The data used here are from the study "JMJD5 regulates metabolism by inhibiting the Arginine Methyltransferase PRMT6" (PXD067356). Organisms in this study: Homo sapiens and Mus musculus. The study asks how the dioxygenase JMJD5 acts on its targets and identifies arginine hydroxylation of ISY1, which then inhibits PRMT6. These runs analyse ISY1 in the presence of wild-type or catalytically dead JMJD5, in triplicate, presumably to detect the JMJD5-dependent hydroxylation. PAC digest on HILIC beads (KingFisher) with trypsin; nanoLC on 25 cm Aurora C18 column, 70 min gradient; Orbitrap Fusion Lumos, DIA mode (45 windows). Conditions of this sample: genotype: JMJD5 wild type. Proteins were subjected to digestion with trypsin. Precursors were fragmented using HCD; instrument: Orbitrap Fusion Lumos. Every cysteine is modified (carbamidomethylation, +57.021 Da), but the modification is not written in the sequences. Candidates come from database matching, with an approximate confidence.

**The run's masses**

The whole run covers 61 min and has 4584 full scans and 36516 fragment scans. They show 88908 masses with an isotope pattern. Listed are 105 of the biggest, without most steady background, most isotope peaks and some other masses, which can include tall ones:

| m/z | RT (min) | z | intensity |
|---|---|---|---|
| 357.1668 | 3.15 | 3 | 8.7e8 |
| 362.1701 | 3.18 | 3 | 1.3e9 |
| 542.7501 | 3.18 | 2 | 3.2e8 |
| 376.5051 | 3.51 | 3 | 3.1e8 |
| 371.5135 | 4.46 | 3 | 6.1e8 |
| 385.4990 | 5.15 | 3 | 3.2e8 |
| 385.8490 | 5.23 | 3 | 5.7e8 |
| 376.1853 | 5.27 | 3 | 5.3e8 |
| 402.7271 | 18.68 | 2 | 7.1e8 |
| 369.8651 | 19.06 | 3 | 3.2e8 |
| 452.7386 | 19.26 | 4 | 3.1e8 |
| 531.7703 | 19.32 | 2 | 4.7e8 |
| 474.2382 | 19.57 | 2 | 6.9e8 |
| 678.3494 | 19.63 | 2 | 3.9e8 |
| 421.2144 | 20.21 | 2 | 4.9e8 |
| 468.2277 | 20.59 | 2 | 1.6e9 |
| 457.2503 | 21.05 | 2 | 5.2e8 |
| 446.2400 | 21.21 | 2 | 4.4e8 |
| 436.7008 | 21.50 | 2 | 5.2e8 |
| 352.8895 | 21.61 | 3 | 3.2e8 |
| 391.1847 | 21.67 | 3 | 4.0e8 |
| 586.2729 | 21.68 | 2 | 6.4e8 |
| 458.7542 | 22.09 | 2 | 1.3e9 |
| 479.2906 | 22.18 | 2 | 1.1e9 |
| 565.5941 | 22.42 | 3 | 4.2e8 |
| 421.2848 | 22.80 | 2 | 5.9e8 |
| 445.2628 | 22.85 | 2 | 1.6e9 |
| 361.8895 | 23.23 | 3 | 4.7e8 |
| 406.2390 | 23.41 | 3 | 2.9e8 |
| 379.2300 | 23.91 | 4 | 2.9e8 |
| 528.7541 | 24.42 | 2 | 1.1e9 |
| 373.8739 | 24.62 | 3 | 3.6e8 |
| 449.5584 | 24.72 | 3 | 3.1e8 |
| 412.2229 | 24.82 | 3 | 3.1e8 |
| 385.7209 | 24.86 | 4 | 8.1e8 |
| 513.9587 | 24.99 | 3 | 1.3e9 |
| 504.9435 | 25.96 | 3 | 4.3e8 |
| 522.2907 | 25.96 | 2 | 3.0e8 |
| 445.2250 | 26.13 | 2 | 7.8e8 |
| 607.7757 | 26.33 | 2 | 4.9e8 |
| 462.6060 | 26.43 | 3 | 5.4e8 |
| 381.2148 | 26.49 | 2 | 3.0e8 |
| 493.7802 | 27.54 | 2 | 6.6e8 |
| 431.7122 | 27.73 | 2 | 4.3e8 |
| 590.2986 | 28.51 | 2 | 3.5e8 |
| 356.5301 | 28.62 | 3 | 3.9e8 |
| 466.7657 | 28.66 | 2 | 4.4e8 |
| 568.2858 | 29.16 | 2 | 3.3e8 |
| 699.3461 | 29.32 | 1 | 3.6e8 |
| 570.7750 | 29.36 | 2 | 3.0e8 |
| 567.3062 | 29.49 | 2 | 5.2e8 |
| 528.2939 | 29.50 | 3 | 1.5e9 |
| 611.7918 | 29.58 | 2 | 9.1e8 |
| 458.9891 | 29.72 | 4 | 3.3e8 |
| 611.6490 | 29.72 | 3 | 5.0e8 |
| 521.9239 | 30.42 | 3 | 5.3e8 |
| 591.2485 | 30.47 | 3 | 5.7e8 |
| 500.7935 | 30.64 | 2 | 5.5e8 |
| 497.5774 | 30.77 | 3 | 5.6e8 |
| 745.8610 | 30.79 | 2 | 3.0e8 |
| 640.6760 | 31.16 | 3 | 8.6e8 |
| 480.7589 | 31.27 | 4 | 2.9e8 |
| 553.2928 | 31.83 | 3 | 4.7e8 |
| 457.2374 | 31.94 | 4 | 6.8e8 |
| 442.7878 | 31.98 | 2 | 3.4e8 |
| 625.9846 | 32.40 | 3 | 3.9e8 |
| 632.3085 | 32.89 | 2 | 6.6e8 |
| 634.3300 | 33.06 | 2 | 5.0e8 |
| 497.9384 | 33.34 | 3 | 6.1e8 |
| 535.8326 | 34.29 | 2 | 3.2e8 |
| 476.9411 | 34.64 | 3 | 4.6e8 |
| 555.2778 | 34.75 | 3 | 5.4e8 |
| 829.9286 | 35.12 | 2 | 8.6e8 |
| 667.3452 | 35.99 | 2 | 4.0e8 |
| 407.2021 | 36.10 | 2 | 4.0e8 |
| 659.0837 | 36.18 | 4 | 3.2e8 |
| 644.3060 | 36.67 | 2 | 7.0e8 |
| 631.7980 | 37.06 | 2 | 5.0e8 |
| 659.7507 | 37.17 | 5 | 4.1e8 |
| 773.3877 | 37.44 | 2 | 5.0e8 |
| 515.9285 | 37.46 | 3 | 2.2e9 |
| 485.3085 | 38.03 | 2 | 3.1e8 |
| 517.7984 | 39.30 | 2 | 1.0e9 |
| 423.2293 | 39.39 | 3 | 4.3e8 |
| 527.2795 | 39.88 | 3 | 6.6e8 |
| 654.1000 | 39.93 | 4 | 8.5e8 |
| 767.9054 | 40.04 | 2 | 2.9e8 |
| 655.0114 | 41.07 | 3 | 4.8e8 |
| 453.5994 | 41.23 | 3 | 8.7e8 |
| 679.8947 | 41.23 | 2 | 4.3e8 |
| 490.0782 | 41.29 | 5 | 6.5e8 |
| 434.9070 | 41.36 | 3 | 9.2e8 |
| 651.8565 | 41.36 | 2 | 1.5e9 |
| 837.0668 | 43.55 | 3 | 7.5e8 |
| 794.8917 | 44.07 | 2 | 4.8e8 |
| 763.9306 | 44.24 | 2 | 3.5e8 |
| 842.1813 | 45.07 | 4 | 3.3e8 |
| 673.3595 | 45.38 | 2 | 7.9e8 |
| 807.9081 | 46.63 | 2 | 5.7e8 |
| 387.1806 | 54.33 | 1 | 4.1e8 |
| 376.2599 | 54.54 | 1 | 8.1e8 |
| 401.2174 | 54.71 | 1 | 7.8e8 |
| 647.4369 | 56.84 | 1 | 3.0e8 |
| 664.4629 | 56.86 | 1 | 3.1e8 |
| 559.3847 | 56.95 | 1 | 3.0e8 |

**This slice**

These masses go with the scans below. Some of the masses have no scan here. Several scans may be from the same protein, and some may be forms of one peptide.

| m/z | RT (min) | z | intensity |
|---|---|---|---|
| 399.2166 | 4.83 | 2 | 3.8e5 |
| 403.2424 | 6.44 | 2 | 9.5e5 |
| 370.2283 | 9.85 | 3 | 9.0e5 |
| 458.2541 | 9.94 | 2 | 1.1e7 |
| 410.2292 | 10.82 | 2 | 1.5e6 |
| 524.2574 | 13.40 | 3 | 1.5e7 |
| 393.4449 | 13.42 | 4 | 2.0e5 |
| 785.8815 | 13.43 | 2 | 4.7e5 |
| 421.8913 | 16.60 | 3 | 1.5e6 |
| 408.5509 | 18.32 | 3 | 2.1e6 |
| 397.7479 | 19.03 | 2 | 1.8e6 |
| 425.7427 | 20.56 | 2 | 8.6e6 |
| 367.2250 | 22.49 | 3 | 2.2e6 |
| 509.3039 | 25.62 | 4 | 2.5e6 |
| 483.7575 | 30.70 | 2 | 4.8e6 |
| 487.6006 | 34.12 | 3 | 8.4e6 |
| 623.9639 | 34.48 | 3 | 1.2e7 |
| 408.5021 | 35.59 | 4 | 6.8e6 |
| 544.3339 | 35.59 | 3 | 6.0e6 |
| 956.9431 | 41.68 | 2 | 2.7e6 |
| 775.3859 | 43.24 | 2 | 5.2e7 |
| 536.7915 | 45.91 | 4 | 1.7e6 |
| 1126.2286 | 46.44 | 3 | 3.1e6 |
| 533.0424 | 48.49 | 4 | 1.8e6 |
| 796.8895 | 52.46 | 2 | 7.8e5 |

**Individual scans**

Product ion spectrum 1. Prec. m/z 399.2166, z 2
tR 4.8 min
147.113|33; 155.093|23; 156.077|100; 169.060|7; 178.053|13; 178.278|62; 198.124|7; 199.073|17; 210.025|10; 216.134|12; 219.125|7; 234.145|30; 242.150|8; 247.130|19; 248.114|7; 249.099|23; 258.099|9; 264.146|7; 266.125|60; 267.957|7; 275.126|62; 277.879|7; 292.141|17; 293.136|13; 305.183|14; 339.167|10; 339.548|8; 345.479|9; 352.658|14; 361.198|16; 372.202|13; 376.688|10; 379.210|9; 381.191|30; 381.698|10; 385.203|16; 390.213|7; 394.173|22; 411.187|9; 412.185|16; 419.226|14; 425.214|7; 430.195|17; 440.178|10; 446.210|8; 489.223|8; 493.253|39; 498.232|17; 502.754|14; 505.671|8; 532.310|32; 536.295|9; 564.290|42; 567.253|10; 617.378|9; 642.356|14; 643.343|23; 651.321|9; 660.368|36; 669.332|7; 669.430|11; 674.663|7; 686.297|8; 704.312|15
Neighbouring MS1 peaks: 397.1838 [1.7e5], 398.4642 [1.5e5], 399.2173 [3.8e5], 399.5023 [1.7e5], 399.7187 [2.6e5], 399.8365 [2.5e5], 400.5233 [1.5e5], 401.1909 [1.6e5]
Fragment matches:
- 147.113: y(1) +K
- 234.145: y(2) +S
- 305.183: y(3) +A
- 419.226: y(4) +N
- 532.310: y(5) +L
- 660.368: y(6) +Q
- 266.125: b(2) +HQ
- 379.210: b(3) +L
- 493.253: b(4) +N
- 247.130: b(4)^2
- 564.290: b(5) +A
- 651.321: b(6) +S
- 216.134: y(2)-18
- 642.356: y(6)-18
- 643.343: y(6)-17
- 248.114: b(2)-18
- 249.099: b(2)-17
- 361.198: b(3)-18
- 536.295: a(5)
- 390.213: parent-18^2
Sequence: HQLNASK
ID confidence: 0.99
Protein: G patch domain-containing protein 1 (GPATCH1, Q9BRR8)

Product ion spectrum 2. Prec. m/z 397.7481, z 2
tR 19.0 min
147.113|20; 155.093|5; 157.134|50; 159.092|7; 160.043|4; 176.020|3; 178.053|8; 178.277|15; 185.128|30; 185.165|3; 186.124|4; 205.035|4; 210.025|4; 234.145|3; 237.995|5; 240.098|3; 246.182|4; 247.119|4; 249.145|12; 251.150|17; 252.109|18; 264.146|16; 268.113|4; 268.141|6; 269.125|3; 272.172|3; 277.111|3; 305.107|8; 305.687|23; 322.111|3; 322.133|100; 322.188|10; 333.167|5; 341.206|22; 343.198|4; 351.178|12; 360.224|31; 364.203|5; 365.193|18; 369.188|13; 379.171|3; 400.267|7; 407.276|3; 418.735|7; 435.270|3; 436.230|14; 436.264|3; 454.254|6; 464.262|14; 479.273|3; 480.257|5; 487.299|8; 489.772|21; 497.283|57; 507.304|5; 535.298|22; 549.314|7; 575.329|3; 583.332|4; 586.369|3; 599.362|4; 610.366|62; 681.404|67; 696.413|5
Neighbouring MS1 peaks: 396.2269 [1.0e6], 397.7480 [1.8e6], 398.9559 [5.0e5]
Fragment matches:
- 147.113: y(1) +K
- 246.182: y(2) +V
- 360.224: y(3) +N
- 497.283: y(4) +H
- 249.145: y(4)^2
- 610.366: y(5) +L
- 305.687: y(5)^2
- 681.404: y(6) +A
- 341.206: y(6)^2
- 185.128: b(2) +LA
- 435.270: b(4) +LH
- 549.314: b(5) +N
- 343.198: y(3)-17
- 479.273: y(4)-18
- 480.257: y(4)-17
- 157.134: a(2)
- 407.276: a(4)
- 251.150: int. LH
- 252.109: int. HN
- 322.188: int. ALH
- 351.178: int. HNV
- 365.193: int. LHN
- 436.230: int. ALHN
- 464.262: int. LHNV
Sequence: LALHNVK
ID confidence: 0.99
Protein: DmX-like protein 2 (DMXL2, Q8TDJ6)

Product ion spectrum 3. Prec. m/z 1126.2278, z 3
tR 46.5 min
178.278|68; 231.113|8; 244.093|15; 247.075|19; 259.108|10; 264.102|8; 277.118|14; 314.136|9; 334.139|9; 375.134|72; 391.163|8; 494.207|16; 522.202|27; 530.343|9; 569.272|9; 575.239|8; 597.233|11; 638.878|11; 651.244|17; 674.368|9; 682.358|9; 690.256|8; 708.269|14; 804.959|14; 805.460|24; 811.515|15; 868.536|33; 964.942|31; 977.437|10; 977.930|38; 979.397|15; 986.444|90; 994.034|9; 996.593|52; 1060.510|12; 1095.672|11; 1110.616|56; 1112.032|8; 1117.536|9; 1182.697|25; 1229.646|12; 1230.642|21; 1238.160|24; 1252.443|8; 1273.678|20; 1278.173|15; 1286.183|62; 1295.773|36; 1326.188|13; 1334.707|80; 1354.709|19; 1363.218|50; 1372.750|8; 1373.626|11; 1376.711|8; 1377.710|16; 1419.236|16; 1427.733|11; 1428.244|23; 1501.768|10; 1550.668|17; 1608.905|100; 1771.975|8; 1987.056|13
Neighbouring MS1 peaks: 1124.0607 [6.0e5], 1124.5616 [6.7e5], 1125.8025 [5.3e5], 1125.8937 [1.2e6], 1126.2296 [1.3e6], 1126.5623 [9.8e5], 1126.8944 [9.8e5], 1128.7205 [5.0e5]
Fragment matches:
- 530.343: y(4)
- 811.515: y(7) +PAI
- 868.536: y(8) +G
- 996.593: y(10) +GA
- 1095.672: y(11) +V
- 1182.697: y(12) +S
- 1295.773: y(13) +L
- 1608.905: y(16) +PTD
- 804.959: y(16)^2
- 1771.975: y(17) +Y
- 1987.056: y(19) +NT
- 994.034: y(19)^2
- 1286.183: y(24)^2
- 1334.707: y(25)^2 +P
- 1363.218: y(26)^2 +G
- 1427.733: y(27)^2 +E
- 247.075: b(2) +MD
- 375.134: b(3) +Q
- 522.202: b(4) +F
- 651.244: b(5) +E
- 708.269: b(6) +G
- 1326.188: y(25)-17^2
- 1354.709: y(26)-17^2
- 1419.236: y(27)-17^2
- 690.256: b(6)-18
- 494.207: a(4)
- 244.093: int. DQ
- 259.108: int. FE-18
- 277.118: int. FE
- 314.136: int. PTD
- 334.139: int. FEG
- 391.163: int. DQF
- 569.272: int. PPPNY
- 682.358: int. PPPNYI
- 805.460: y(16)^2+i
- 1428.244: y(27)^2+i
Sequence: MDQFEGPPPNYINTYPTDLSVGAGPAILRNK isolated at M+1
ID confidence: 0.99
Protein: DmX-like protein 2 (DMXL2, Q8TDJ6)

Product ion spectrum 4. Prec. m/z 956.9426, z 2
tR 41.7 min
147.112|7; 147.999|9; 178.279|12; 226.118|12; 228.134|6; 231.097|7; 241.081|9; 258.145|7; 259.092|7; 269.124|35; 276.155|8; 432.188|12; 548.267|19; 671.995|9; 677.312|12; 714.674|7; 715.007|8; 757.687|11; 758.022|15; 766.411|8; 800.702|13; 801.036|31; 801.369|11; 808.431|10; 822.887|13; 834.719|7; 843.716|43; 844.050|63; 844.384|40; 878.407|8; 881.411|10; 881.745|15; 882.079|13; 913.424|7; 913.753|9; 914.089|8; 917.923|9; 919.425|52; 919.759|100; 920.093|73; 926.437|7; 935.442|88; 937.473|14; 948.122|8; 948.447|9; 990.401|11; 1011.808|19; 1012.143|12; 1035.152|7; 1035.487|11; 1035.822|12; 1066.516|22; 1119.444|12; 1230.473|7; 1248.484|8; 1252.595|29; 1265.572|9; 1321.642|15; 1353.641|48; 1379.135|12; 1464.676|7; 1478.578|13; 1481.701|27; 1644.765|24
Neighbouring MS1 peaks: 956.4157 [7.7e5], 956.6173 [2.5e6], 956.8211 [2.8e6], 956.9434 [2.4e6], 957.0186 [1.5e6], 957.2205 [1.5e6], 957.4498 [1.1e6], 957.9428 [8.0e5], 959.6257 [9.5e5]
Fragment matches:
- 147.112: y(1) +K
- 276.155: y(2) +E
- 808.431: y(7)
- 937.473: y(8) +E
- 1066.516: y(9) +E
- 1252.595: y(10) +W
- 1353.641: y(11) +T
- 1481.701: y(12) +Q
- 1644.765: y(13) +Y
- 822.887: y(13)^2
- 269.124: b(2) +(+43.01)-PQ
- 432.188: b(3) +Y
- 258.145: y(2)-18
- 1464.676: y(12)-17
- 878.407: y(14)-17^2
Sequence: (+43.01)-PQYQTWEEFSRAAEK
ID confidence: 0.85
Protein: Signal recognition particle 9 kDa protein (SRP9, P49458)

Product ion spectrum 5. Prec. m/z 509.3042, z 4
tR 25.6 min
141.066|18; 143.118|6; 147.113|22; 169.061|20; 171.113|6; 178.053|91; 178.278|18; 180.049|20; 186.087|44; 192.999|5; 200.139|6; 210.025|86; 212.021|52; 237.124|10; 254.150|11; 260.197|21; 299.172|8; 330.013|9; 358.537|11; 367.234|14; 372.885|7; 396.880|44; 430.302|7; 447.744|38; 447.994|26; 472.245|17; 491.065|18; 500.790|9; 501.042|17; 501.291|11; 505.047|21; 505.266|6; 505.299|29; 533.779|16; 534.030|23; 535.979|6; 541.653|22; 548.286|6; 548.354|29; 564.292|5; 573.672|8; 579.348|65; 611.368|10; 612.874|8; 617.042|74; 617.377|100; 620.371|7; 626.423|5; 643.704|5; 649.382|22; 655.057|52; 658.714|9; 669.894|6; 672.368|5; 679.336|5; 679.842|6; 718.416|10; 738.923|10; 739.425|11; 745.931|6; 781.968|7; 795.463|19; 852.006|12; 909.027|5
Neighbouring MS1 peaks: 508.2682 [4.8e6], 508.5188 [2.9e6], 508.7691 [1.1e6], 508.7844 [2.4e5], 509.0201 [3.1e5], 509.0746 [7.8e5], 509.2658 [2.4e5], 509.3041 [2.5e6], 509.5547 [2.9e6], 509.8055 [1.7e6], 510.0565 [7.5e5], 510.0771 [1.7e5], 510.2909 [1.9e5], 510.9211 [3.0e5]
Fragment matches:
- 147.113: y(1) +K
- 260.197: y(2) +L
- 430.302: y(4) +AV
- 626.423: y(6) +PV
- 548.354: y(10)^2
- 612.874: y(11)^2 +E
- 669.894: y(12)^2 +N
- 541.653: y(14)^3 +RQ
- 579.348: y(15)^3 +L
- 617.042: y(16)^3 +L
- 655.057: y(17)^3 +N
- 186.087: b(2) +AN
- 299.172: b(3) +L
- 169.061: b(2)-17
- 505.047: parent-17^4
- 367.234: int. PVAV
- 505.299: parent-17^4+i
- 617.377: y(16)^3+i
Sequence: ANLLRQNEGQRKPVAVLK
ID confidence: 0.99
Protein: UAP56-interacting factor (FYTTD1, Q96QD9)

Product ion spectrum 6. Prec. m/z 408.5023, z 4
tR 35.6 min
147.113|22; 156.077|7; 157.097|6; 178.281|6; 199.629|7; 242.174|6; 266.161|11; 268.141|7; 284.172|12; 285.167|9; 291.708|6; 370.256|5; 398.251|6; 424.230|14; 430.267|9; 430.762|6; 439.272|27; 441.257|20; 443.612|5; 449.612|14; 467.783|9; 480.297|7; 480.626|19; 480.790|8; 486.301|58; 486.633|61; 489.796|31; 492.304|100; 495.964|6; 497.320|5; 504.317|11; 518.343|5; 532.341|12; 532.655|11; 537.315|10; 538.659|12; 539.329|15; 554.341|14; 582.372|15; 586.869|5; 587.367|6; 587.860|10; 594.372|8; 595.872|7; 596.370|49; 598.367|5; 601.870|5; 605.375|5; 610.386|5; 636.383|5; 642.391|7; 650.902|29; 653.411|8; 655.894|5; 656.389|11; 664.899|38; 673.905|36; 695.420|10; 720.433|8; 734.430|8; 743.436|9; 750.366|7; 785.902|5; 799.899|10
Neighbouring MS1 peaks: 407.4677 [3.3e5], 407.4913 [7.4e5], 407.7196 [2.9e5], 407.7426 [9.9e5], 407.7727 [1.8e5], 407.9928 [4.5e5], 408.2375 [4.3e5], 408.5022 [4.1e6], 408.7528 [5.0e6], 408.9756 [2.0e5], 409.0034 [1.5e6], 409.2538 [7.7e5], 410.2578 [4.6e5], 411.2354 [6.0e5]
Fragment matches:
- 147.113: y(1) +K
- 284.172: y(2) +H
- 439.272: y(7)^2
- 489.796: y(8)^2 +T
- 539.329: y(9)^2 +V
- 595.872: y(10)^2 +L
- 492.304: y(12)^3 +QR
- 157.097: b(1) +(+43.01)-I
- 441.257: b(3) +QR
- 554.341: b(4) +L
- 653.411: b(5) +V
- 610.386: b(10)^2
- 266.161: y(2)-18
- 430.762: y(7)-17^2
- 480.790: y(8)-18^2
- 586.869: y(10)-18^2
- 424.230: b(3)-17
- 537.315: b(4)-17
- 636.383: b(5)-17
- 601.870: b(10)-17^2
- 734.430: b(12)-17^2
- 398.251: int. QRL
- 497.320: int. QRLV
- 594.372: int. PRVLQ
- 587.367: y(10)-18^2+i
Sequence: (+43.01)-IQRLVTPRVLQHK
ID confidence: 0.85
Protein: Small ribosomal subunit protein eS6 (RPS6, P62753)

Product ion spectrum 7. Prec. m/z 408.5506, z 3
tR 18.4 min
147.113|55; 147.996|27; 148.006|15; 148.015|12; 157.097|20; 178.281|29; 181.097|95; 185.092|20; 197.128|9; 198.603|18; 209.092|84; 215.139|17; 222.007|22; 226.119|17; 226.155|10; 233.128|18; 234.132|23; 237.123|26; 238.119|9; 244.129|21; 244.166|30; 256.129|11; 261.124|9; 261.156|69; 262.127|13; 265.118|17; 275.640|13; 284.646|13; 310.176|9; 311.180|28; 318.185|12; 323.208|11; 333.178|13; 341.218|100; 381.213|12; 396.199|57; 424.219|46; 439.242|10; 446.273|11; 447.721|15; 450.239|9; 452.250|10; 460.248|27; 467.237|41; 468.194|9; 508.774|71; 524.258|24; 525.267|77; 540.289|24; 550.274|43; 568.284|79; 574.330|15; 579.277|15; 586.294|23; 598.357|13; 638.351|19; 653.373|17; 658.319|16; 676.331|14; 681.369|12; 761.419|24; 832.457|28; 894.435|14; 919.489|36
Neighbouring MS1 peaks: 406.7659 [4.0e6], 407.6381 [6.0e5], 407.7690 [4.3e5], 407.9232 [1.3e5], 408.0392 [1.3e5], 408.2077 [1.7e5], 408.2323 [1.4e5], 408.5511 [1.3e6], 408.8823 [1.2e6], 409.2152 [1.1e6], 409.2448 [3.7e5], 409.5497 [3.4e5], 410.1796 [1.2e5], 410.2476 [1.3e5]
Fragment matches:
- 147.113: y(1) +K
- 261.156: y(2) +N
- 424.219: y(3) +Y
- 525.267: y(4) +T
- 638.351: y(5) +L
- 586.294: b(5)
- 244.129: y(2)-17
- 396.199: b(3)-18
- 198.603: b(3)-18^2
- 467.237: b(4)-18
- 568.284: b(5)-18
- 284.646: b(5)-18^2
- 681.369: b(6)-18
Sequence: EQRATLTYNK
ID confidence: 0.99
Protein: UAP56-interacting factor (FYTTD1, Q96QD9)

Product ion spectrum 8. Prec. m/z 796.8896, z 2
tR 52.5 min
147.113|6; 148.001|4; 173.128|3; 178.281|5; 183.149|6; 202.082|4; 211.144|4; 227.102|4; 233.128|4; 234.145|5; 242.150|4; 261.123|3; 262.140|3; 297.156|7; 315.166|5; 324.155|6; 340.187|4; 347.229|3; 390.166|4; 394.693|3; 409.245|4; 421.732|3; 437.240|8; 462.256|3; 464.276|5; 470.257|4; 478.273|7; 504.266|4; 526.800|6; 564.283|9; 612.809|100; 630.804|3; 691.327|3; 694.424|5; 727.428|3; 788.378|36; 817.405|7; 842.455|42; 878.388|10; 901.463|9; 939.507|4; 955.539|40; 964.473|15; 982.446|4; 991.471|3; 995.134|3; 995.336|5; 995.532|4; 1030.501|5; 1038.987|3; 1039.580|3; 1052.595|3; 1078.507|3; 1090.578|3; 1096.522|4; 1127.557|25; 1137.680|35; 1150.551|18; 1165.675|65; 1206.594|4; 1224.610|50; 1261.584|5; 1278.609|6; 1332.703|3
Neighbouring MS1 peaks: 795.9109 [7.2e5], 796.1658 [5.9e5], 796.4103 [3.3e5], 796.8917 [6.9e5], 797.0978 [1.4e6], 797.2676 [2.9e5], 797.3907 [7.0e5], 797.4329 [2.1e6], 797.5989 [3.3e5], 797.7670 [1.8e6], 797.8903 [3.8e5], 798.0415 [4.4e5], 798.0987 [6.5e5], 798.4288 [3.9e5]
Fragment matches:
- 147.113: y(1) +K
- 262.140: y(2) +D
- 504.266: y(4) +LE
- 817.405: y(7) +NQA
- 964.473: y(8) +F
- 1150.551: y(9) +W
- 1278.609: y(10) +Q
- 202.082: b(2) +(+43.01)-AS
- 315.166: b(3) +L
- 1261.584: y(10)-17
- 630.804: y(10)-18^2
- 297.156: b(3)-18
- 788.378: parent-17^2
Sequence: (+43.01)-ASLQWFNQALEDK
ID confidence: 0.85
Protein: Nuclear envelope pore membrane protein POM 121C (POM121C, A8CG34) (or a close relative)

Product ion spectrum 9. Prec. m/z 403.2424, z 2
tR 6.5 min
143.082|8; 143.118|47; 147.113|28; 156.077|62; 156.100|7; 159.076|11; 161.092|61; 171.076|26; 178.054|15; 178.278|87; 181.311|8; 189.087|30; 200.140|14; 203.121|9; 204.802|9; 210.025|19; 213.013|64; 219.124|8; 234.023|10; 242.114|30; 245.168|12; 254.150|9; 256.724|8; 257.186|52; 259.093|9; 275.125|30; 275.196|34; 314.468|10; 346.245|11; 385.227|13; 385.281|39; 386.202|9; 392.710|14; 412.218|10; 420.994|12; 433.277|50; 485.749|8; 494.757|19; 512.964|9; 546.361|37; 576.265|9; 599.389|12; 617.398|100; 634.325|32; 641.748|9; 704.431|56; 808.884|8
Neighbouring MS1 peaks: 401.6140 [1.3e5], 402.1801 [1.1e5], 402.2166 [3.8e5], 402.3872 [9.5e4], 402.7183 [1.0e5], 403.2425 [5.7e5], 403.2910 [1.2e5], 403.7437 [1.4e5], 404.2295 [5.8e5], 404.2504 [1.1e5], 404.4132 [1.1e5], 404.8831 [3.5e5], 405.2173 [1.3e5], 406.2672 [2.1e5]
Fragment matches:
- 147.113: y(1) +K
- 346.245: y(3) +AK
- 433.277: y(4) +S
- 546.361: y(5) +L
- 617.398: y(6) +A
- 704.431: y(7) +S
- 189.087: b(2) +TS
- 599.389: y(6)-18
- 171.076: b(2)-18
- 242.114: b(3)-18
- 161.092: a(2)
Sequence: TSALSAKK
ID confidence: 0.99
Protein: DmX-like protein 2 (DMXL2, Q8TDJ6)

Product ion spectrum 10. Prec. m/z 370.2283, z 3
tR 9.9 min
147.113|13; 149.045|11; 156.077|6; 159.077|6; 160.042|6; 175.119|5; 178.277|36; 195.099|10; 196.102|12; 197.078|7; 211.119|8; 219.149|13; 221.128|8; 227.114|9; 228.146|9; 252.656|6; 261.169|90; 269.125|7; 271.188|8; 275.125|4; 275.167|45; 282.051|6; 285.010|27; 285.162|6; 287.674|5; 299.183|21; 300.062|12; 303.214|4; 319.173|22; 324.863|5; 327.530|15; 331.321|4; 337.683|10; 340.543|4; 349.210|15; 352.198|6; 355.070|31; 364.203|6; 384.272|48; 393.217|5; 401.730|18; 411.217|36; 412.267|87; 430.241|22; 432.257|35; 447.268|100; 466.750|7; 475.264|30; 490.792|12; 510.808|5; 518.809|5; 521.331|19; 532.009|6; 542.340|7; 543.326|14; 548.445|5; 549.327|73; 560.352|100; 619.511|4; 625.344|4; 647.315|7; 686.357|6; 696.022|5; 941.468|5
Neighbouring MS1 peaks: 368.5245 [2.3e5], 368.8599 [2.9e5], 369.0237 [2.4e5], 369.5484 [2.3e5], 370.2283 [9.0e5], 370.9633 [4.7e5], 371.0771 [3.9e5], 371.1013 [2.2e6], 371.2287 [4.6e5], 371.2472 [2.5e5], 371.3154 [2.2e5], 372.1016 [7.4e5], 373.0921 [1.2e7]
Fragment matches:
- 147.113: y(1) +K
- 447.268: y(4) +SRG
- 560.352: y(5) +I
- 349.210: y(6)^2 +H
- 228.146: b(2) +AR
- 299.183: b(3) +A
- 412.267: b(4) +L
- 549.327: b(5) +H
- 275.167: b(5)^2
- 430.241: y(4)-17
- 542.340: y(5)-18
- 543.326: y(5)-17
- 510.808: y(9)-17^2
- 211.119: b(2)-17
- 271.188: a(3)
- 384.272: a(4)
- 521.331: a(5)
Sequence: ARALHISRGK
ID confidence: 0.99
Protein: Methylcrotonoyl-CoA carboxylase beta chain, mitochondrial (MCCC2, Q9HCC0)

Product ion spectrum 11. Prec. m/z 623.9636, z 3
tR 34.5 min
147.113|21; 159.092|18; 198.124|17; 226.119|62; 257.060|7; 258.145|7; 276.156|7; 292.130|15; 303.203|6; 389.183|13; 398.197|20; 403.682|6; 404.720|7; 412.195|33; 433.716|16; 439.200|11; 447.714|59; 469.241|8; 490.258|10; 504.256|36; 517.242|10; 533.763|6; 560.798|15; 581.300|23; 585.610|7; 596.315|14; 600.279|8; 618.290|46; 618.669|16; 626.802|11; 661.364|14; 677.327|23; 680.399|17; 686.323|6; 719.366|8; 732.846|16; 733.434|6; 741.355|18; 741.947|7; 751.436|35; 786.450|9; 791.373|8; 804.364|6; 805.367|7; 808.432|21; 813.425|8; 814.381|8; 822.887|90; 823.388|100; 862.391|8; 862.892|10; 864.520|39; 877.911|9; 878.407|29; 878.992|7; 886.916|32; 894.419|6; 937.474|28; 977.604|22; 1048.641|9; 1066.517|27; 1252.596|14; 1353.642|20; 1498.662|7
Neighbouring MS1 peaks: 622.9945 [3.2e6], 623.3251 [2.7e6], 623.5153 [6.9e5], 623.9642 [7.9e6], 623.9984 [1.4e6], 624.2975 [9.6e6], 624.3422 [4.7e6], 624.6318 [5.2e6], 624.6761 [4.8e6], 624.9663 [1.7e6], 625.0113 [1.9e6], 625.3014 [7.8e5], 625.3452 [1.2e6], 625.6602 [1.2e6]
Relative to scan 4, the neutral mass is about 43.00 Da lighter. Shared peaks include scan 4's y(1), y(2), y(7), y(8), y(9), y(10), y(11) and y(13)^2. Shifted by that mass: that scan's b(2) to 226.119, b(3) to 389.183.
Fragment matches:
- 147.113: y(1) +K
- 276.156: y(2) +E
- 661.364: y(6)
- 808.432: y(7) +F
- 404.720: y(7)^2
- 937.474: y(8) +E
- 469.241: y(8)^2
- 1066.517: y(9) +E
- 533.763: y(9)^2
- 1252.596: y(10) +W
- 626.802: y(10)^2
- 1353.642: y(11) +T
- 677.327: y(11)^2
- 741.355: y(12)^2 +Q
- 822.887: y(13)^2 +Y
- 886.916: y(14)^2 +Q
- 226.119: b(2) +PQ
- 389.183: b(3) +Y
- 517.242: b(4) +Q
- 618.290: b(5) +T
- 804.364: b(6) +W
- 862.391: b(14)^2
- 258.145: y(2)-18
- 732.846: y(12)-17^2
- 814.381: y(13)-17^2
- 877.911: y(14)-18^2
- 878.407: y(14)-17^2
- 600.279: b(5)-18
- 198.124: a(2)
- 292.130: int. QY
- 159.092: immonium W
- 823.388: y(13)^2+i
- 862.892: b(14)^2+i
Sequence: PQYQTWEEFSRAAEK
ID confidence: 0.99
Protein: Signal recognition particle 9 kDa protein (SRP9, P49458)
Further peaks fit a co-eluting peptide: NGQTREHALLAYTLGVK, charge 3, m/z 624.34; its peaks: y(3) 303.203, y(6) 680.399, b(6) 686.323, y(7) 751.436, y(8) 864.520, b(8) 894.419, y(9) 977.604, y(10) 1048.641

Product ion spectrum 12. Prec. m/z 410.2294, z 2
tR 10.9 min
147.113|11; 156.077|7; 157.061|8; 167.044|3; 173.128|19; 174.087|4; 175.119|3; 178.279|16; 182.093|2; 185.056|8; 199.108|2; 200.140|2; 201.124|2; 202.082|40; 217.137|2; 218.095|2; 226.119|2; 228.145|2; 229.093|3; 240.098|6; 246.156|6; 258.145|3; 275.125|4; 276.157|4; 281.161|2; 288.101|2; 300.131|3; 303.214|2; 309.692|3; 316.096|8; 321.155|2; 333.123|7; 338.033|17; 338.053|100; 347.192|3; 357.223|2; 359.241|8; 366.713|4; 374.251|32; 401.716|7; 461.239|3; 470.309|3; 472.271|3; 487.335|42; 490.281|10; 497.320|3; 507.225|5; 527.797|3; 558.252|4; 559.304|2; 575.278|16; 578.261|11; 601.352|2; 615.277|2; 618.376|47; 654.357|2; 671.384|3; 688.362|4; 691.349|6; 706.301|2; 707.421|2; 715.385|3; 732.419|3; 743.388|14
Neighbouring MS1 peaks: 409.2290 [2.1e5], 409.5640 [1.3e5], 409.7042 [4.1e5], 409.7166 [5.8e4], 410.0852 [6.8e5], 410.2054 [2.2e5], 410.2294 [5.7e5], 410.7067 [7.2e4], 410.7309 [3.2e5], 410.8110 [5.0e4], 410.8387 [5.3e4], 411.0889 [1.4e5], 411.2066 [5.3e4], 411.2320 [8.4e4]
Fragment matches:
- 147.113: y(1) +K
- 303.214: y(2) +R
- 374.251: y(3) +A
- 487.335: y(4) +L
- 618.376: y(5) +M
- 309.692: y(5)^2
- 732.419: y(6) +N
- 366.713: y(6)^2
- 202.082: b(2) +SN
- 333.123: b(3) +M
- 357.223: y(3)-17
- 470.309: y(4)-17
- 601.352: y(5)-17
- 715.385: y(6)-17
- 185.056: b(2)-17
- 316.096: b(3)-17
- 174.087: a(2)
- 401.716: parent-17^2
- 228.145: int. AR
- 472.271: int. MLAR
Sequence: SNMLARK
ID confidence: 0.99
Protein: DmX-like protein 2 (DMXL2, Q8TDJ6)

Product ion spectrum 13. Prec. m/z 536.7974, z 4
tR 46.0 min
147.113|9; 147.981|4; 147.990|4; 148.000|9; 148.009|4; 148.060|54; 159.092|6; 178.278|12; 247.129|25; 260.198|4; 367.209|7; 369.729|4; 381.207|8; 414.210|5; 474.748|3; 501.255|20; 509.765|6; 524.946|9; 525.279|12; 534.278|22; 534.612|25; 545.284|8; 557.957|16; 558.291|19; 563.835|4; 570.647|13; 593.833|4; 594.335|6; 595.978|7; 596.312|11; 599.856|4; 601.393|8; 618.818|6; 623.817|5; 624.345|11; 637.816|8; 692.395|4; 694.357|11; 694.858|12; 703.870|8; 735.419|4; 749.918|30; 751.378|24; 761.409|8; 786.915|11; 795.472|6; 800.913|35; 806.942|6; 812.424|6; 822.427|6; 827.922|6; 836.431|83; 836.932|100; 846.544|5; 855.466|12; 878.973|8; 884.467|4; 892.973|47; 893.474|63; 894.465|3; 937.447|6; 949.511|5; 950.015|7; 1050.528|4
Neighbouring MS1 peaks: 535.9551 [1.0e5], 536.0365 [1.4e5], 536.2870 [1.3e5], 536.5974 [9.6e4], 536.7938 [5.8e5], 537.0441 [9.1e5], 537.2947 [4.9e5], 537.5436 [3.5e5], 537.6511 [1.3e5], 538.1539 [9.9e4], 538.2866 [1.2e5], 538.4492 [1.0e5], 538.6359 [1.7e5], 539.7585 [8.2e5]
Fragment matches:
- 147.113: y(1) +K
- 260.198: y(2) +L
- 601.393: y(5) +LEV
- 369.729: y(6)^2 +H
- 795.472: y(7) +G
- 563.835: y(10)^2 +AFL
- 692.395: y(12)^2 +WA
- 414.210: b(3) +ERQ
- 624.345: b(5) +PL
- 761.409: b(6) +H
- 381.207: b(6)^2
- 509.765: b(8)^2 +WA
- 545.284: b(9)^2 +A
- 618.818: b(10)^2 +F
- 703.870: b(12)^2 +LG
- 595.978: b(15)^3 +HLE
- 247.129: b(4)-18^2
- 501.255: b(8)-17^2
- 694.858: b(12)-18^2
- 159.092: immonium W
- 596.312: b(15)^3+i
Sequence: ERQPLHWAAFLGHLEVLK
ID confidence: 0.99
Protein: Serine/threonine-protein phosphatase 6 regulatory ankyrin repeat subunit C (ANKRD52, Q8NB46)

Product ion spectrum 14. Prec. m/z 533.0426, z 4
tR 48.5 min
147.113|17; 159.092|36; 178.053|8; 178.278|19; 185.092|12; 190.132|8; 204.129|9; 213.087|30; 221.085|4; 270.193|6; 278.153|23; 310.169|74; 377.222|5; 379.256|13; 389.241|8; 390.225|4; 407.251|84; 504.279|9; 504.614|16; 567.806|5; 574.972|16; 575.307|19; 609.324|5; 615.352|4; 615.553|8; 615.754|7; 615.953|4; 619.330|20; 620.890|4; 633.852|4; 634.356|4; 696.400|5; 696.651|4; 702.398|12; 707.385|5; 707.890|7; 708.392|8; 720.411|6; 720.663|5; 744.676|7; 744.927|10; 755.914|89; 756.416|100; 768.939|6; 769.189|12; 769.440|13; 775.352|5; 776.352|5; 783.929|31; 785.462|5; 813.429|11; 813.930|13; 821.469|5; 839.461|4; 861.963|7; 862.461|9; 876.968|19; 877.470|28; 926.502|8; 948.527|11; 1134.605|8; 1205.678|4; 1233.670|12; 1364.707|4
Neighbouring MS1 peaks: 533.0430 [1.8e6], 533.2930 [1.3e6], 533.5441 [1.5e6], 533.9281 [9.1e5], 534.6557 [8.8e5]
Fragment matches:
- 147.113: y(1) +K
- 278.153: y(2) +M
- 377.222: y(3) +V
- 633.852: y(10)^2
- 707.385: y(11)^2 +F
- 755.914: y(12)^2 +P
- 504.279: y(12)^3
- 813.429: y(13)^2 +D
- 861.963: y(14)^2 +P
- 574.972: y(14)^3
- 270.193: b(2) +RL
- 407.251: b(3) +H
- 204.129: b(3)^2
- 619.330: b(5) +PD
- 310.169: b(5)^2
- 702.398: b(12)^2
- 783.929: b(13)^2 +Y
- 876.968: b(14)^2 +W
- 926.502: b(15)^2 +V
- 389.241: b(3)-18
- 390.225: b(3)-17
- 379.256: a(3)
- 185.092: int. PD-28
- 213.087: int. PD
- 159.092: immonium W
- 504.614: y(12)^3+i
- 575.307: y(14)^3+i
- 634.356: y(10)^2+i
- 707.890: y(11)^2+i
- 708.392: y(11)^2+2i
- 756.416: y(12)^2+i
- 813.930: y(13)^2+i
- 862.461: y(14)^2+i
- 877.470: b(14)^2+i
Sequence: RLHPDPFLRSLAYWVMK
ID confidence: 0.99
Protein: DmX-like protein 2 (DMXL2, Q8TDJ6)

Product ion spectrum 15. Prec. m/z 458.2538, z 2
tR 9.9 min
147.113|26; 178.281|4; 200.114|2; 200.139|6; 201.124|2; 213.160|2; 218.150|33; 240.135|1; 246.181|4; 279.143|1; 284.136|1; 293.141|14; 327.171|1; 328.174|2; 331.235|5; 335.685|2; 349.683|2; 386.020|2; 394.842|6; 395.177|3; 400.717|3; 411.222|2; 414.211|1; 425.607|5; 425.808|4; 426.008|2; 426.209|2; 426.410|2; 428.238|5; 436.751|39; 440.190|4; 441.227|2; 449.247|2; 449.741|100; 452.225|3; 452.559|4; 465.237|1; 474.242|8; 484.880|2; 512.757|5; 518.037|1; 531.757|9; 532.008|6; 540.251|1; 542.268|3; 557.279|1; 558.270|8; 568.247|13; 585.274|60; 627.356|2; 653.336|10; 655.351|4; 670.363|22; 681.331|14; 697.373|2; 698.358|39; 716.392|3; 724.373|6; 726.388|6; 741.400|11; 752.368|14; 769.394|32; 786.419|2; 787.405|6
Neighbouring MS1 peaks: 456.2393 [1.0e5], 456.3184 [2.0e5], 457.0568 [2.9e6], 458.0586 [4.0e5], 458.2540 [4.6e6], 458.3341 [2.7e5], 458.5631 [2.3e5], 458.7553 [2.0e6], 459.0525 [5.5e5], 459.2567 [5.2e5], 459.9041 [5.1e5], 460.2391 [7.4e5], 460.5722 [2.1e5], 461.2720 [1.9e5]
Fragment matches:
- 147.113: y(1) +K
- 218.150: y(2) +A
- 331.235: y(3) +I
- 716.392: y(6) +QEQ
- 200.114: b(1) +(+43.01)-R
- 328.174: b(2) +Q
- 585.274: b(4) +EQ
- 293.141: b(4)^2
- 698.358: b(5) +I
- 349.683: b(5)^2
- 769.394: b(6) +A
- 200.139: y(2)-18
- 201.124: y(2)-17
- 440.190: b(3)-17
- 568.247: b(4)-17
- 284.136: b(4)-18^2
- 681.331: b(5)-17
- 752.368: b(6)-17
- 557.279: a(4)
- 670.363: a(5)
- 741.400: a(6)
- 449.247: parent-18^2
- 449.741: parent-17^2
Sequence: (+43.01)-RQEQIAK
ID confidence: 0.90
Protein: Small ribosomal subunit protein eS6 (RPS6, P62753)

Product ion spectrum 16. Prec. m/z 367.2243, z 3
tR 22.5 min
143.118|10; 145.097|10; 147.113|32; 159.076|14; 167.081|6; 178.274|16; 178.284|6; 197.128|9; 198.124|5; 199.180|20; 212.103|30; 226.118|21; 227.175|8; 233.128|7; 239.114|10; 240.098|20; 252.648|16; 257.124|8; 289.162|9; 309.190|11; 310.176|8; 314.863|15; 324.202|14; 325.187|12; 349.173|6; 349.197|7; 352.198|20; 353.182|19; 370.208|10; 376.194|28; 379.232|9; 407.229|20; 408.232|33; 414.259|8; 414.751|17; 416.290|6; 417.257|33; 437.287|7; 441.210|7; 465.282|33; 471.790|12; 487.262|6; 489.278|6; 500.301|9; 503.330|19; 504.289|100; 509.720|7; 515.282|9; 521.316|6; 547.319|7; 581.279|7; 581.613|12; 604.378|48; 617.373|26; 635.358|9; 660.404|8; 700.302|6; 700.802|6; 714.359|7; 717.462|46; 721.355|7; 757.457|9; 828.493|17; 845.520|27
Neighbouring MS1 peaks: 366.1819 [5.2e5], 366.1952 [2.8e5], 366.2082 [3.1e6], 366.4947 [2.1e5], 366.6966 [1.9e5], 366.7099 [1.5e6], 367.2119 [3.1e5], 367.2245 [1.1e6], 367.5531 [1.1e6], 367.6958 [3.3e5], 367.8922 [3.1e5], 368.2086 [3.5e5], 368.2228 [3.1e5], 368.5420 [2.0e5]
Fragment matches:
- 147.113: y(1) +K
- 417.257: y(4) +GGR
- 504.289: y(5) +S
- 252.648: y(5)^2
- 617.373: y(6) +I
- 309.190: y(6)^2
- 257.124: b(2) +QQ
- 370.208: b(3) +L
- 487.262: y(5)-17
- 239.114: b(2)-18
- 240.098: b(2)-17
- 352.198: b(3)-18
- 353.182: b(3)-17
- 465.282: b(4)-18
Sequence: QQLLISGGRK
ID confidence: 0.99
Protein: DmX-like protein 2 (DMXL2, Q8TDJ6)
Further peaks fit a co-eluting peptide: TGPQLTSRIK, charge 3, m/z 367.55; its peaks: b(2) 159.076, y(4) 503.330, y(5) 604.378, y(6) 717.462, y(7) 845.520

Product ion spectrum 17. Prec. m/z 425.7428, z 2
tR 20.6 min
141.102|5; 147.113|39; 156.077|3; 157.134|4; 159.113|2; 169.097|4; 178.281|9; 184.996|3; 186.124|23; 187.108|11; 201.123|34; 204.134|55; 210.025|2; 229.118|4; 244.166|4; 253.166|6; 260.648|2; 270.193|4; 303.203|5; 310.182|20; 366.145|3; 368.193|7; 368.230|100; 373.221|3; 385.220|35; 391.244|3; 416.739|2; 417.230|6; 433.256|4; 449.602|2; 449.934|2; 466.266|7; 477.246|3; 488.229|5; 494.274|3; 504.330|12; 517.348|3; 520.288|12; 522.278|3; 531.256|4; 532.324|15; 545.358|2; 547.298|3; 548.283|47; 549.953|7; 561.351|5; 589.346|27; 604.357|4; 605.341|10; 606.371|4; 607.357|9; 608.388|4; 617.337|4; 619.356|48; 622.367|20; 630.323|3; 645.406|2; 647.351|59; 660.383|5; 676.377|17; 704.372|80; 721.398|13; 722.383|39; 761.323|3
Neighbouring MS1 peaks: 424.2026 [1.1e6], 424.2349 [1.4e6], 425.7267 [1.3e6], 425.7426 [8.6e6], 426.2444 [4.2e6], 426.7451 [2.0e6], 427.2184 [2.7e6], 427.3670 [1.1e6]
Fragment matches:
- 147.113: y(1) +K
- 204.134: y(2) +G
- 303.203: y(3) +V
- 466.266: y(4) +Y
- 622.367: y(5) +R
- 368.230: y(6)^2 +L
- 229.118: b(2) +DL
- 385.220: b(3) +R
- 548.283: b(4) +Y
- 647.351: b(5) +V
- 704.372: b(6) +G
- 186.124: y(2)-18
- 187.108: y(2)-17
- 605.341: y(5)-17
- 368.193: b(3)-17
- 531.256: b(4)-17
- 630.323: b(5)-17
- 201.123: a(2)
- 520.288: a(4)
- 619.356: a(5)
- 676.377: a(6)
- 416.739: parent-18^2
- 417.230: parent-17^2
- 270.193: int. LR
- 433.256: int. LRY
- 532.324: int. LRYV
Sequence: DLRYVGK
ID confidence: 0.99
Protein: G patch domain-containing protein 1 (GPATCH1, Q9BRR8)

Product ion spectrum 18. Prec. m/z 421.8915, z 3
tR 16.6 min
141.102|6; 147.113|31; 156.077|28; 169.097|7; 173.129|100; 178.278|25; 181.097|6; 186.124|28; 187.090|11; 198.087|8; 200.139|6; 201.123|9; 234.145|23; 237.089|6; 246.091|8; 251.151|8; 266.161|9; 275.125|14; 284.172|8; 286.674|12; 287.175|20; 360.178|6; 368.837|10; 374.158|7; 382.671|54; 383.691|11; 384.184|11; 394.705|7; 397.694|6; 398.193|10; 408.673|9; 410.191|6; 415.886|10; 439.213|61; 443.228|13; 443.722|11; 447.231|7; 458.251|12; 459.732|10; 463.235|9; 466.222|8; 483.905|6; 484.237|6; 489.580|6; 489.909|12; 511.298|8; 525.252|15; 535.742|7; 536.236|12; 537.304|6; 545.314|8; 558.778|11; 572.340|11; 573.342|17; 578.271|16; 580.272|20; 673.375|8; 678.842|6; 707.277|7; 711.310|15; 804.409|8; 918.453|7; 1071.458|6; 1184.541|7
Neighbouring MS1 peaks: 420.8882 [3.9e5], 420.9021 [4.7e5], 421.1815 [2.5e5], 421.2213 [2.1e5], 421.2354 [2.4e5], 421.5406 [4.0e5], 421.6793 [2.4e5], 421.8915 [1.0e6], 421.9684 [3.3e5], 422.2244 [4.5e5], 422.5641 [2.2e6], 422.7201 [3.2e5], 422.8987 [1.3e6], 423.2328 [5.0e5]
Fragment matches:
- 147.113: y(1) +K
- 234.145: y(2) +S
- 537.304: y(5) +GFV
- 394.705: y(7)^2 +HN
- 463.235: y(8)^2 +H
- 458.251: b(4)-18
- 383.691: b(7)-18^2
- 384.184: b(7)-17^2
- 415.886: parent-18^3
Sequence: QPIHHNGFVSK
ID confidence: 0.90
Protein: DmX-like protein 2 (DMXL2, Q8TDJ6)
Further peaks fit a co-eluting peptide: NVMNMQNRQK, charge 3, m/z 421.54; its peaks: y(4) 545.314, y(5) 673.375, y(6) 804.409, y(7) 918.453

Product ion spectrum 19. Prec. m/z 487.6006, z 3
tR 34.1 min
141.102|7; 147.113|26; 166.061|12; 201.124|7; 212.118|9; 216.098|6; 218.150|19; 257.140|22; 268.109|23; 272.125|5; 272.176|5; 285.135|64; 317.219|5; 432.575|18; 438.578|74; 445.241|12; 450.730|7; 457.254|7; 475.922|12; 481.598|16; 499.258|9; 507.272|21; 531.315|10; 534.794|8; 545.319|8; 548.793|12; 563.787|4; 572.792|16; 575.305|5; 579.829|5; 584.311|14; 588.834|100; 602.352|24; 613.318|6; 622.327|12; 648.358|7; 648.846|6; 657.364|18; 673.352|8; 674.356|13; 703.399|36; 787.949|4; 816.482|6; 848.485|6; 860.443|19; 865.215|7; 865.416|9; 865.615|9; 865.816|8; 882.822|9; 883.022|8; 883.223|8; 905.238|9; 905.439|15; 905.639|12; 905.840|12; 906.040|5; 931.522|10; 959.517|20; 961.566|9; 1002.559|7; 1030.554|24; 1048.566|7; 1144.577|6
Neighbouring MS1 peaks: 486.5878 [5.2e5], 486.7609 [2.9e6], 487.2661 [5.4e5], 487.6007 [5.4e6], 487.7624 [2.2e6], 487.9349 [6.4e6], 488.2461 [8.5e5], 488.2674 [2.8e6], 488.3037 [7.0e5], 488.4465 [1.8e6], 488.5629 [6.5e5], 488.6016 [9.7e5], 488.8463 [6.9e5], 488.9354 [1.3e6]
Fragment matches:
- 147.113: y(1) +K
- 218.150: y(2) +A
- 317.219: y(3) +V
- 848.485: y(7)
- 961.566: y(8) +L
- 545.319: y(9)^2 +Q
- 588.834: y(10)^2 +S
- 657.364: y(11)^2 +H
- 438.578: y(11)^3
- 285.135: b(2) +FH
- 450.730: b(7)^2
- 507.272: b(8)^2 +L
- 1144.577: b(9) +M
- 572.792: b(9)^2
- 622.327: b(10)^2 +V
- 201.124: y(2)-17
- 579.829: y(10)-18^2
- 648.358: y(11)-18^2
- 563.787: b(9)-18^2
- 648.846: b(11)-18^2
- 257.140: a(2)
- 481.598: parent-18^3
- 216.098: int. SQ
Sequence: FHSQLMRLMVAK
ID confidence: 0.99
Protein: Signal recognition particle 9 kDa protein (SRP9, P49458)

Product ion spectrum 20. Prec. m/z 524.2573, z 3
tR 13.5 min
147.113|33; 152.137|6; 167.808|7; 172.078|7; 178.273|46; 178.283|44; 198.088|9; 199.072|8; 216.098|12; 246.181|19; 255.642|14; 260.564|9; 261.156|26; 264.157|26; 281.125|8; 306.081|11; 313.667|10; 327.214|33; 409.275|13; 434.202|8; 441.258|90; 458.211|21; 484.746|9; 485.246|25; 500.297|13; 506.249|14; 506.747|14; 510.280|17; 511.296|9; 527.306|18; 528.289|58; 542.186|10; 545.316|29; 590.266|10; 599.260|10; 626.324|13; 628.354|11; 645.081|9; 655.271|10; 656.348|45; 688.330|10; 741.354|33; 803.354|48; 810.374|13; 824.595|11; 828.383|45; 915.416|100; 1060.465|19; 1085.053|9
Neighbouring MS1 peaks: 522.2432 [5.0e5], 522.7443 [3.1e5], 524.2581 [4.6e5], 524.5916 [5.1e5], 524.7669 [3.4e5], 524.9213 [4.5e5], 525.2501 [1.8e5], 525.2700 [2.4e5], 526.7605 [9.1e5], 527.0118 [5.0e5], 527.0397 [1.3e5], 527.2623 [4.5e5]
Fragment matches:
- 147.113: y(1) +K
- 261.156: y(2) +N
- 511.296: y(4) +HL
- 626.324: y(5) +D
- 313.667: y(5)^2
- 741.354: y(6) +D
- 828.383: y(7) +S
- 915.416: y(8) +S
- 458.211: y(8)^2
- 327.214: b(3) +RGL
- 441.258: b(4) +N
- 528.289: b(5) +S
- 656.348: b(6) +Q
- 1060.465: b(10)
- 599.260: b(11)^2 +H
- 810.374: y(7)-18
- 510.280: b(5)-18
- 255.642: b(5)-18^2
- 590.266: b(11)-18^2
- 500.297: a(5)
- 628.354: a(6)
- 198.088: int. SQ-18
- 216.098: int. SQ
Sequence: RGLNSQSSDDHLNK
ID confidence: 0.99
Protein: Nuclear envelope pore membrane protein POM 121C (POM121C, A8CG34) (or a close relative)

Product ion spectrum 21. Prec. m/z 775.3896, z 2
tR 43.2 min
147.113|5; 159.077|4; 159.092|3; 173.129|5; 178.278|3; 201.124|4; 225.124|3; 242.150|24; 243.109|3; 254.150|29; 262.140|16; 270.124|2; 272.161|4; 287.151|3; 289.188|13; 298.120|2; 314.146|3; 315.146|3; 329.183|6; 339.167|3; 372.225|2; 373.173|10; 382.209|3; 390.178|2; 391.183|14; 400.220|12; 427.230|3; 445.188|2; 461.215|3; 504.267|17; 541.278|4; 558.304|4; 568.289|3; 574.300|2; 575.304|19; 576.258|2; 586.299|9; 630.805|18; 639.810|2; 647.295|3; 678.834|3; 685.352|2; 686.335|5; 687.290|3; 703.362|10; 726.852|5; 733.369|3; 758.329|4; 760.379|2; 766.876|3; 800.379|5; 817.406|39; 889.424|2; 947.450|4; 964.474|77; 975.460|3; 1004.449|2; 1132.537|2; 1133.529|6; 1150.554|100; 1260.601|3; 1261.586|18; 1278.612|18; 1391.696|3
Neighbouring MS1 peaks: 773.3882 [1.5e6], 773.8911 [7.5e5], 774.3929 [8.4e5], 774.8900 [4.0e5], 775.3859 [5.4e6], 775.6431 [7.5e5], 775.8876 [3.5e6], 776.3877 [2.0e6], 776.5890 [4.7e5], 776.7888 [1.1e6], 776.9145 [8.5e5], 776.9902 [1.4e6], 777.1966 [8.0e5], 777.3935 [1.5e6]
Compared with scan 8, this peptide measures about 43.00 Da lighter. Recurring here: scan 8's y(1), y(2), y(4), y(7), y(8), y(9) and y(10). Moved by the same mass: scan 8's b(2) to 159.077, b(3) to 272.161.
Fragment matches:
- 147.113: y(1) +K
- 262.140: y(2) +D
- 391.183: y(3) +E
- 504.267: y(4) +L
- 575.304: y(5) +A
- 703.362: y(6) +Q
- 817.406: y(7) +N
- 964.474: y(8) +F
- 1150.554: y(9) +W
- 1278.612: y(10) +Q
- 639.810: y(10)^2
- 1391.696: y(11) +L
- 159.077: b(2) +AS
- 272.161: b(3) +L
- 400.220: b(4) +Q
- 586.299: b(5) +W
- 733.369: b(6) +F
- 373.173: y(3)-18
- 685.352: y(6)-18
- 686.335: y(6)-17
- 800.379: y(7)-17
- 947.450: y(8)-17
- 1132.537: y(9)-18
- 1133.529: y(9)-17
- 1260.601: y(10)-18
- 1261.586: y(10)-17
- 630.805: y(10)-18^2
- 254.150: b(3)-18
- 382.209: b(4)-18
- 568.289: b(5)-18
- 372.225: a(4)
- 558.304: a(5)
- 766.876: parent-17^2
- 173.129: int. SL-28
- 201.124: int. SL
- 242.150: int. LQ
- 243.109: int. NQ
- 287.151: int. QW-28
- 314.146: int. NQA
- 315.146: int. QW
- 329.183: int. SLQ
- 390.178: int. FNQ
- 427.230: int. NQAL
- 461.215: int. FNQA
- 576.258: int. QWFN
- 159.092: immonium W
Sequence: ASLQWFNQALEDK
ID confidence: 0.99
Protein: Nuclear envelope pore membrane protein POM 121C (POM121C, A8CG34) (or a close relative)

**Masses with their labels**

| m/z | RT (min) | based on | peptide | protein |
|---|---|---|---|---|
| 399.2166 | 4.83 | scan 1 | HQLNASK | GPATCH1 |
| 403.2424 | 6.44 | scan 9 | TSALSAKK | DMXL2 |
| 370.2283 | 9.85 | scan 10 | ARALHISRGK | MCCC2 |
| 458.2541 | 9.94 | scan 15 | (+43.01)-RQEQIAK | RPS6 |
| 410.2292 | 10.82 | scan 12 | SNMLARK | DMXL2 |
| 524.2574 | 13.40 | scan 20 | RGLNSQSSDDHLNK | POM121C (or a close relative) |
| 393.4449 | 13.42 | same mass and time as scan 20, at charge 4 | RGLNSQSSDDHLNK | POM121C (or a close relative) |
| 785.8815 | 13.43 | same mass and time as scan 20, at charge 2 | RGLNSQSSDDHLNK | POM121C (or a close relative) |
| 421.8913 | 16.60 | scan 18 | QPIHHNGFVSK | DMXL2 |
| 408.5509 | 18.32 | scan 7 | EQRATLTYNK | FYTTD1 |
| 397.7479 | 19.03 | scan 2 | LALHNVK | DMXL2 |
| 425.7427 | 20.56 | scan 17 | DLRYVGK | GPATCH1 |
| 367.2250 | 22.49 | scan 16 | QQLLISGGRK | DMXL2 |
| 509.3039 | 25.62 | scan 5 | ANLLRQNEGQRKPVAVLK | FYTTD1 |
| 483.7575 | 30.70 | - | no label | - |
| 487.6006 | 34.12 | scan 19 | FHSQLMRLMVAK | SRP9 |
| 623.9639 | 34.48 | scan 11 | PQYQTWEEFSRAAEK | SRP9 |
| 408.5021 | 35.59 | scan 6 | (+43.01)-IQRLVTPRVLQHK | RPS6 |
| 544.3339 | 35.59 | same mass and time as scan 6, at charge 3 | (+43.01)-IQRLVTPRVLQHK | RPS6 |
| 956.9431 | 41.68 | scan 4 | (+43.01)-PQYQTWEEFSRAAEK | SRP9 |
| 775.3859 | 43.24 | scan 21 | ASLQWFNQALEDK | POM121C (or a close relative) |
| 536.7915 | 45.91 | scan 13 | ERQPLHWAAFLGHLEVLK | ANKRD52 |
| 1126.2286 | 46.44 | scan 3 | MDQFEGPPPNYINTYPTDLSVGAGPAILRNK isolated at M+1 | DMXL2 |
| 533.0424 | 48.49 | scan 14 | RLHPDPFLRSLAYWVMK | DMXL2 |
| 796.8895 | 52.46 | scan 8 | (+43.01)-ASLQWFNQALEDK | POM121C (or a close relative) |

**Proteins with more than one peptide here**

- Scans 1 and 17: 2 peptides of G patch domain-containing protein 1 (GPATCH1, Q9BRR8). These scans cover residues 338-344 and 411-417 of its 931 residues.
- Scans 2, 3, 9, 12, 14, 16 and 18: 7 peptides of DmX-like protein 2 (DMXL2, Q8TDJ6). These scans cover residues 1088-1098, 1303-1309, 1790-1806, 1914-1921, 2517-2523, 2561-2591 and 2912-2921 of its 3036 residues.
- Scans 4, 11 and 19: 2 peptides of Signal recognition particle 9 kDa protein (SRP9, P49458). These scans cover residues 2-16 and 65-76 of its 86 residues.
- Scans 5 and 7: 2 peptides of UAP56-interacting factor (FYTTD1, Q96QD9). These scans cover residues 141-158 and 300-309 of its 318 residues.
- Scans 6 and 15: 2 peptides of Small ribosomal subunit protein eS6 (RPS6, P62753). These scans cover residues 176-188 and 224-230 of its 249 residues.
- Scans 8, 20 and 21: 2 peptides of Nuclear envelope pore membrane protein POM 121C (POM121C, A8CG34). These scans cover residues 351-364 and 519-531 of its 1229 residues. Each could also come from a close relative.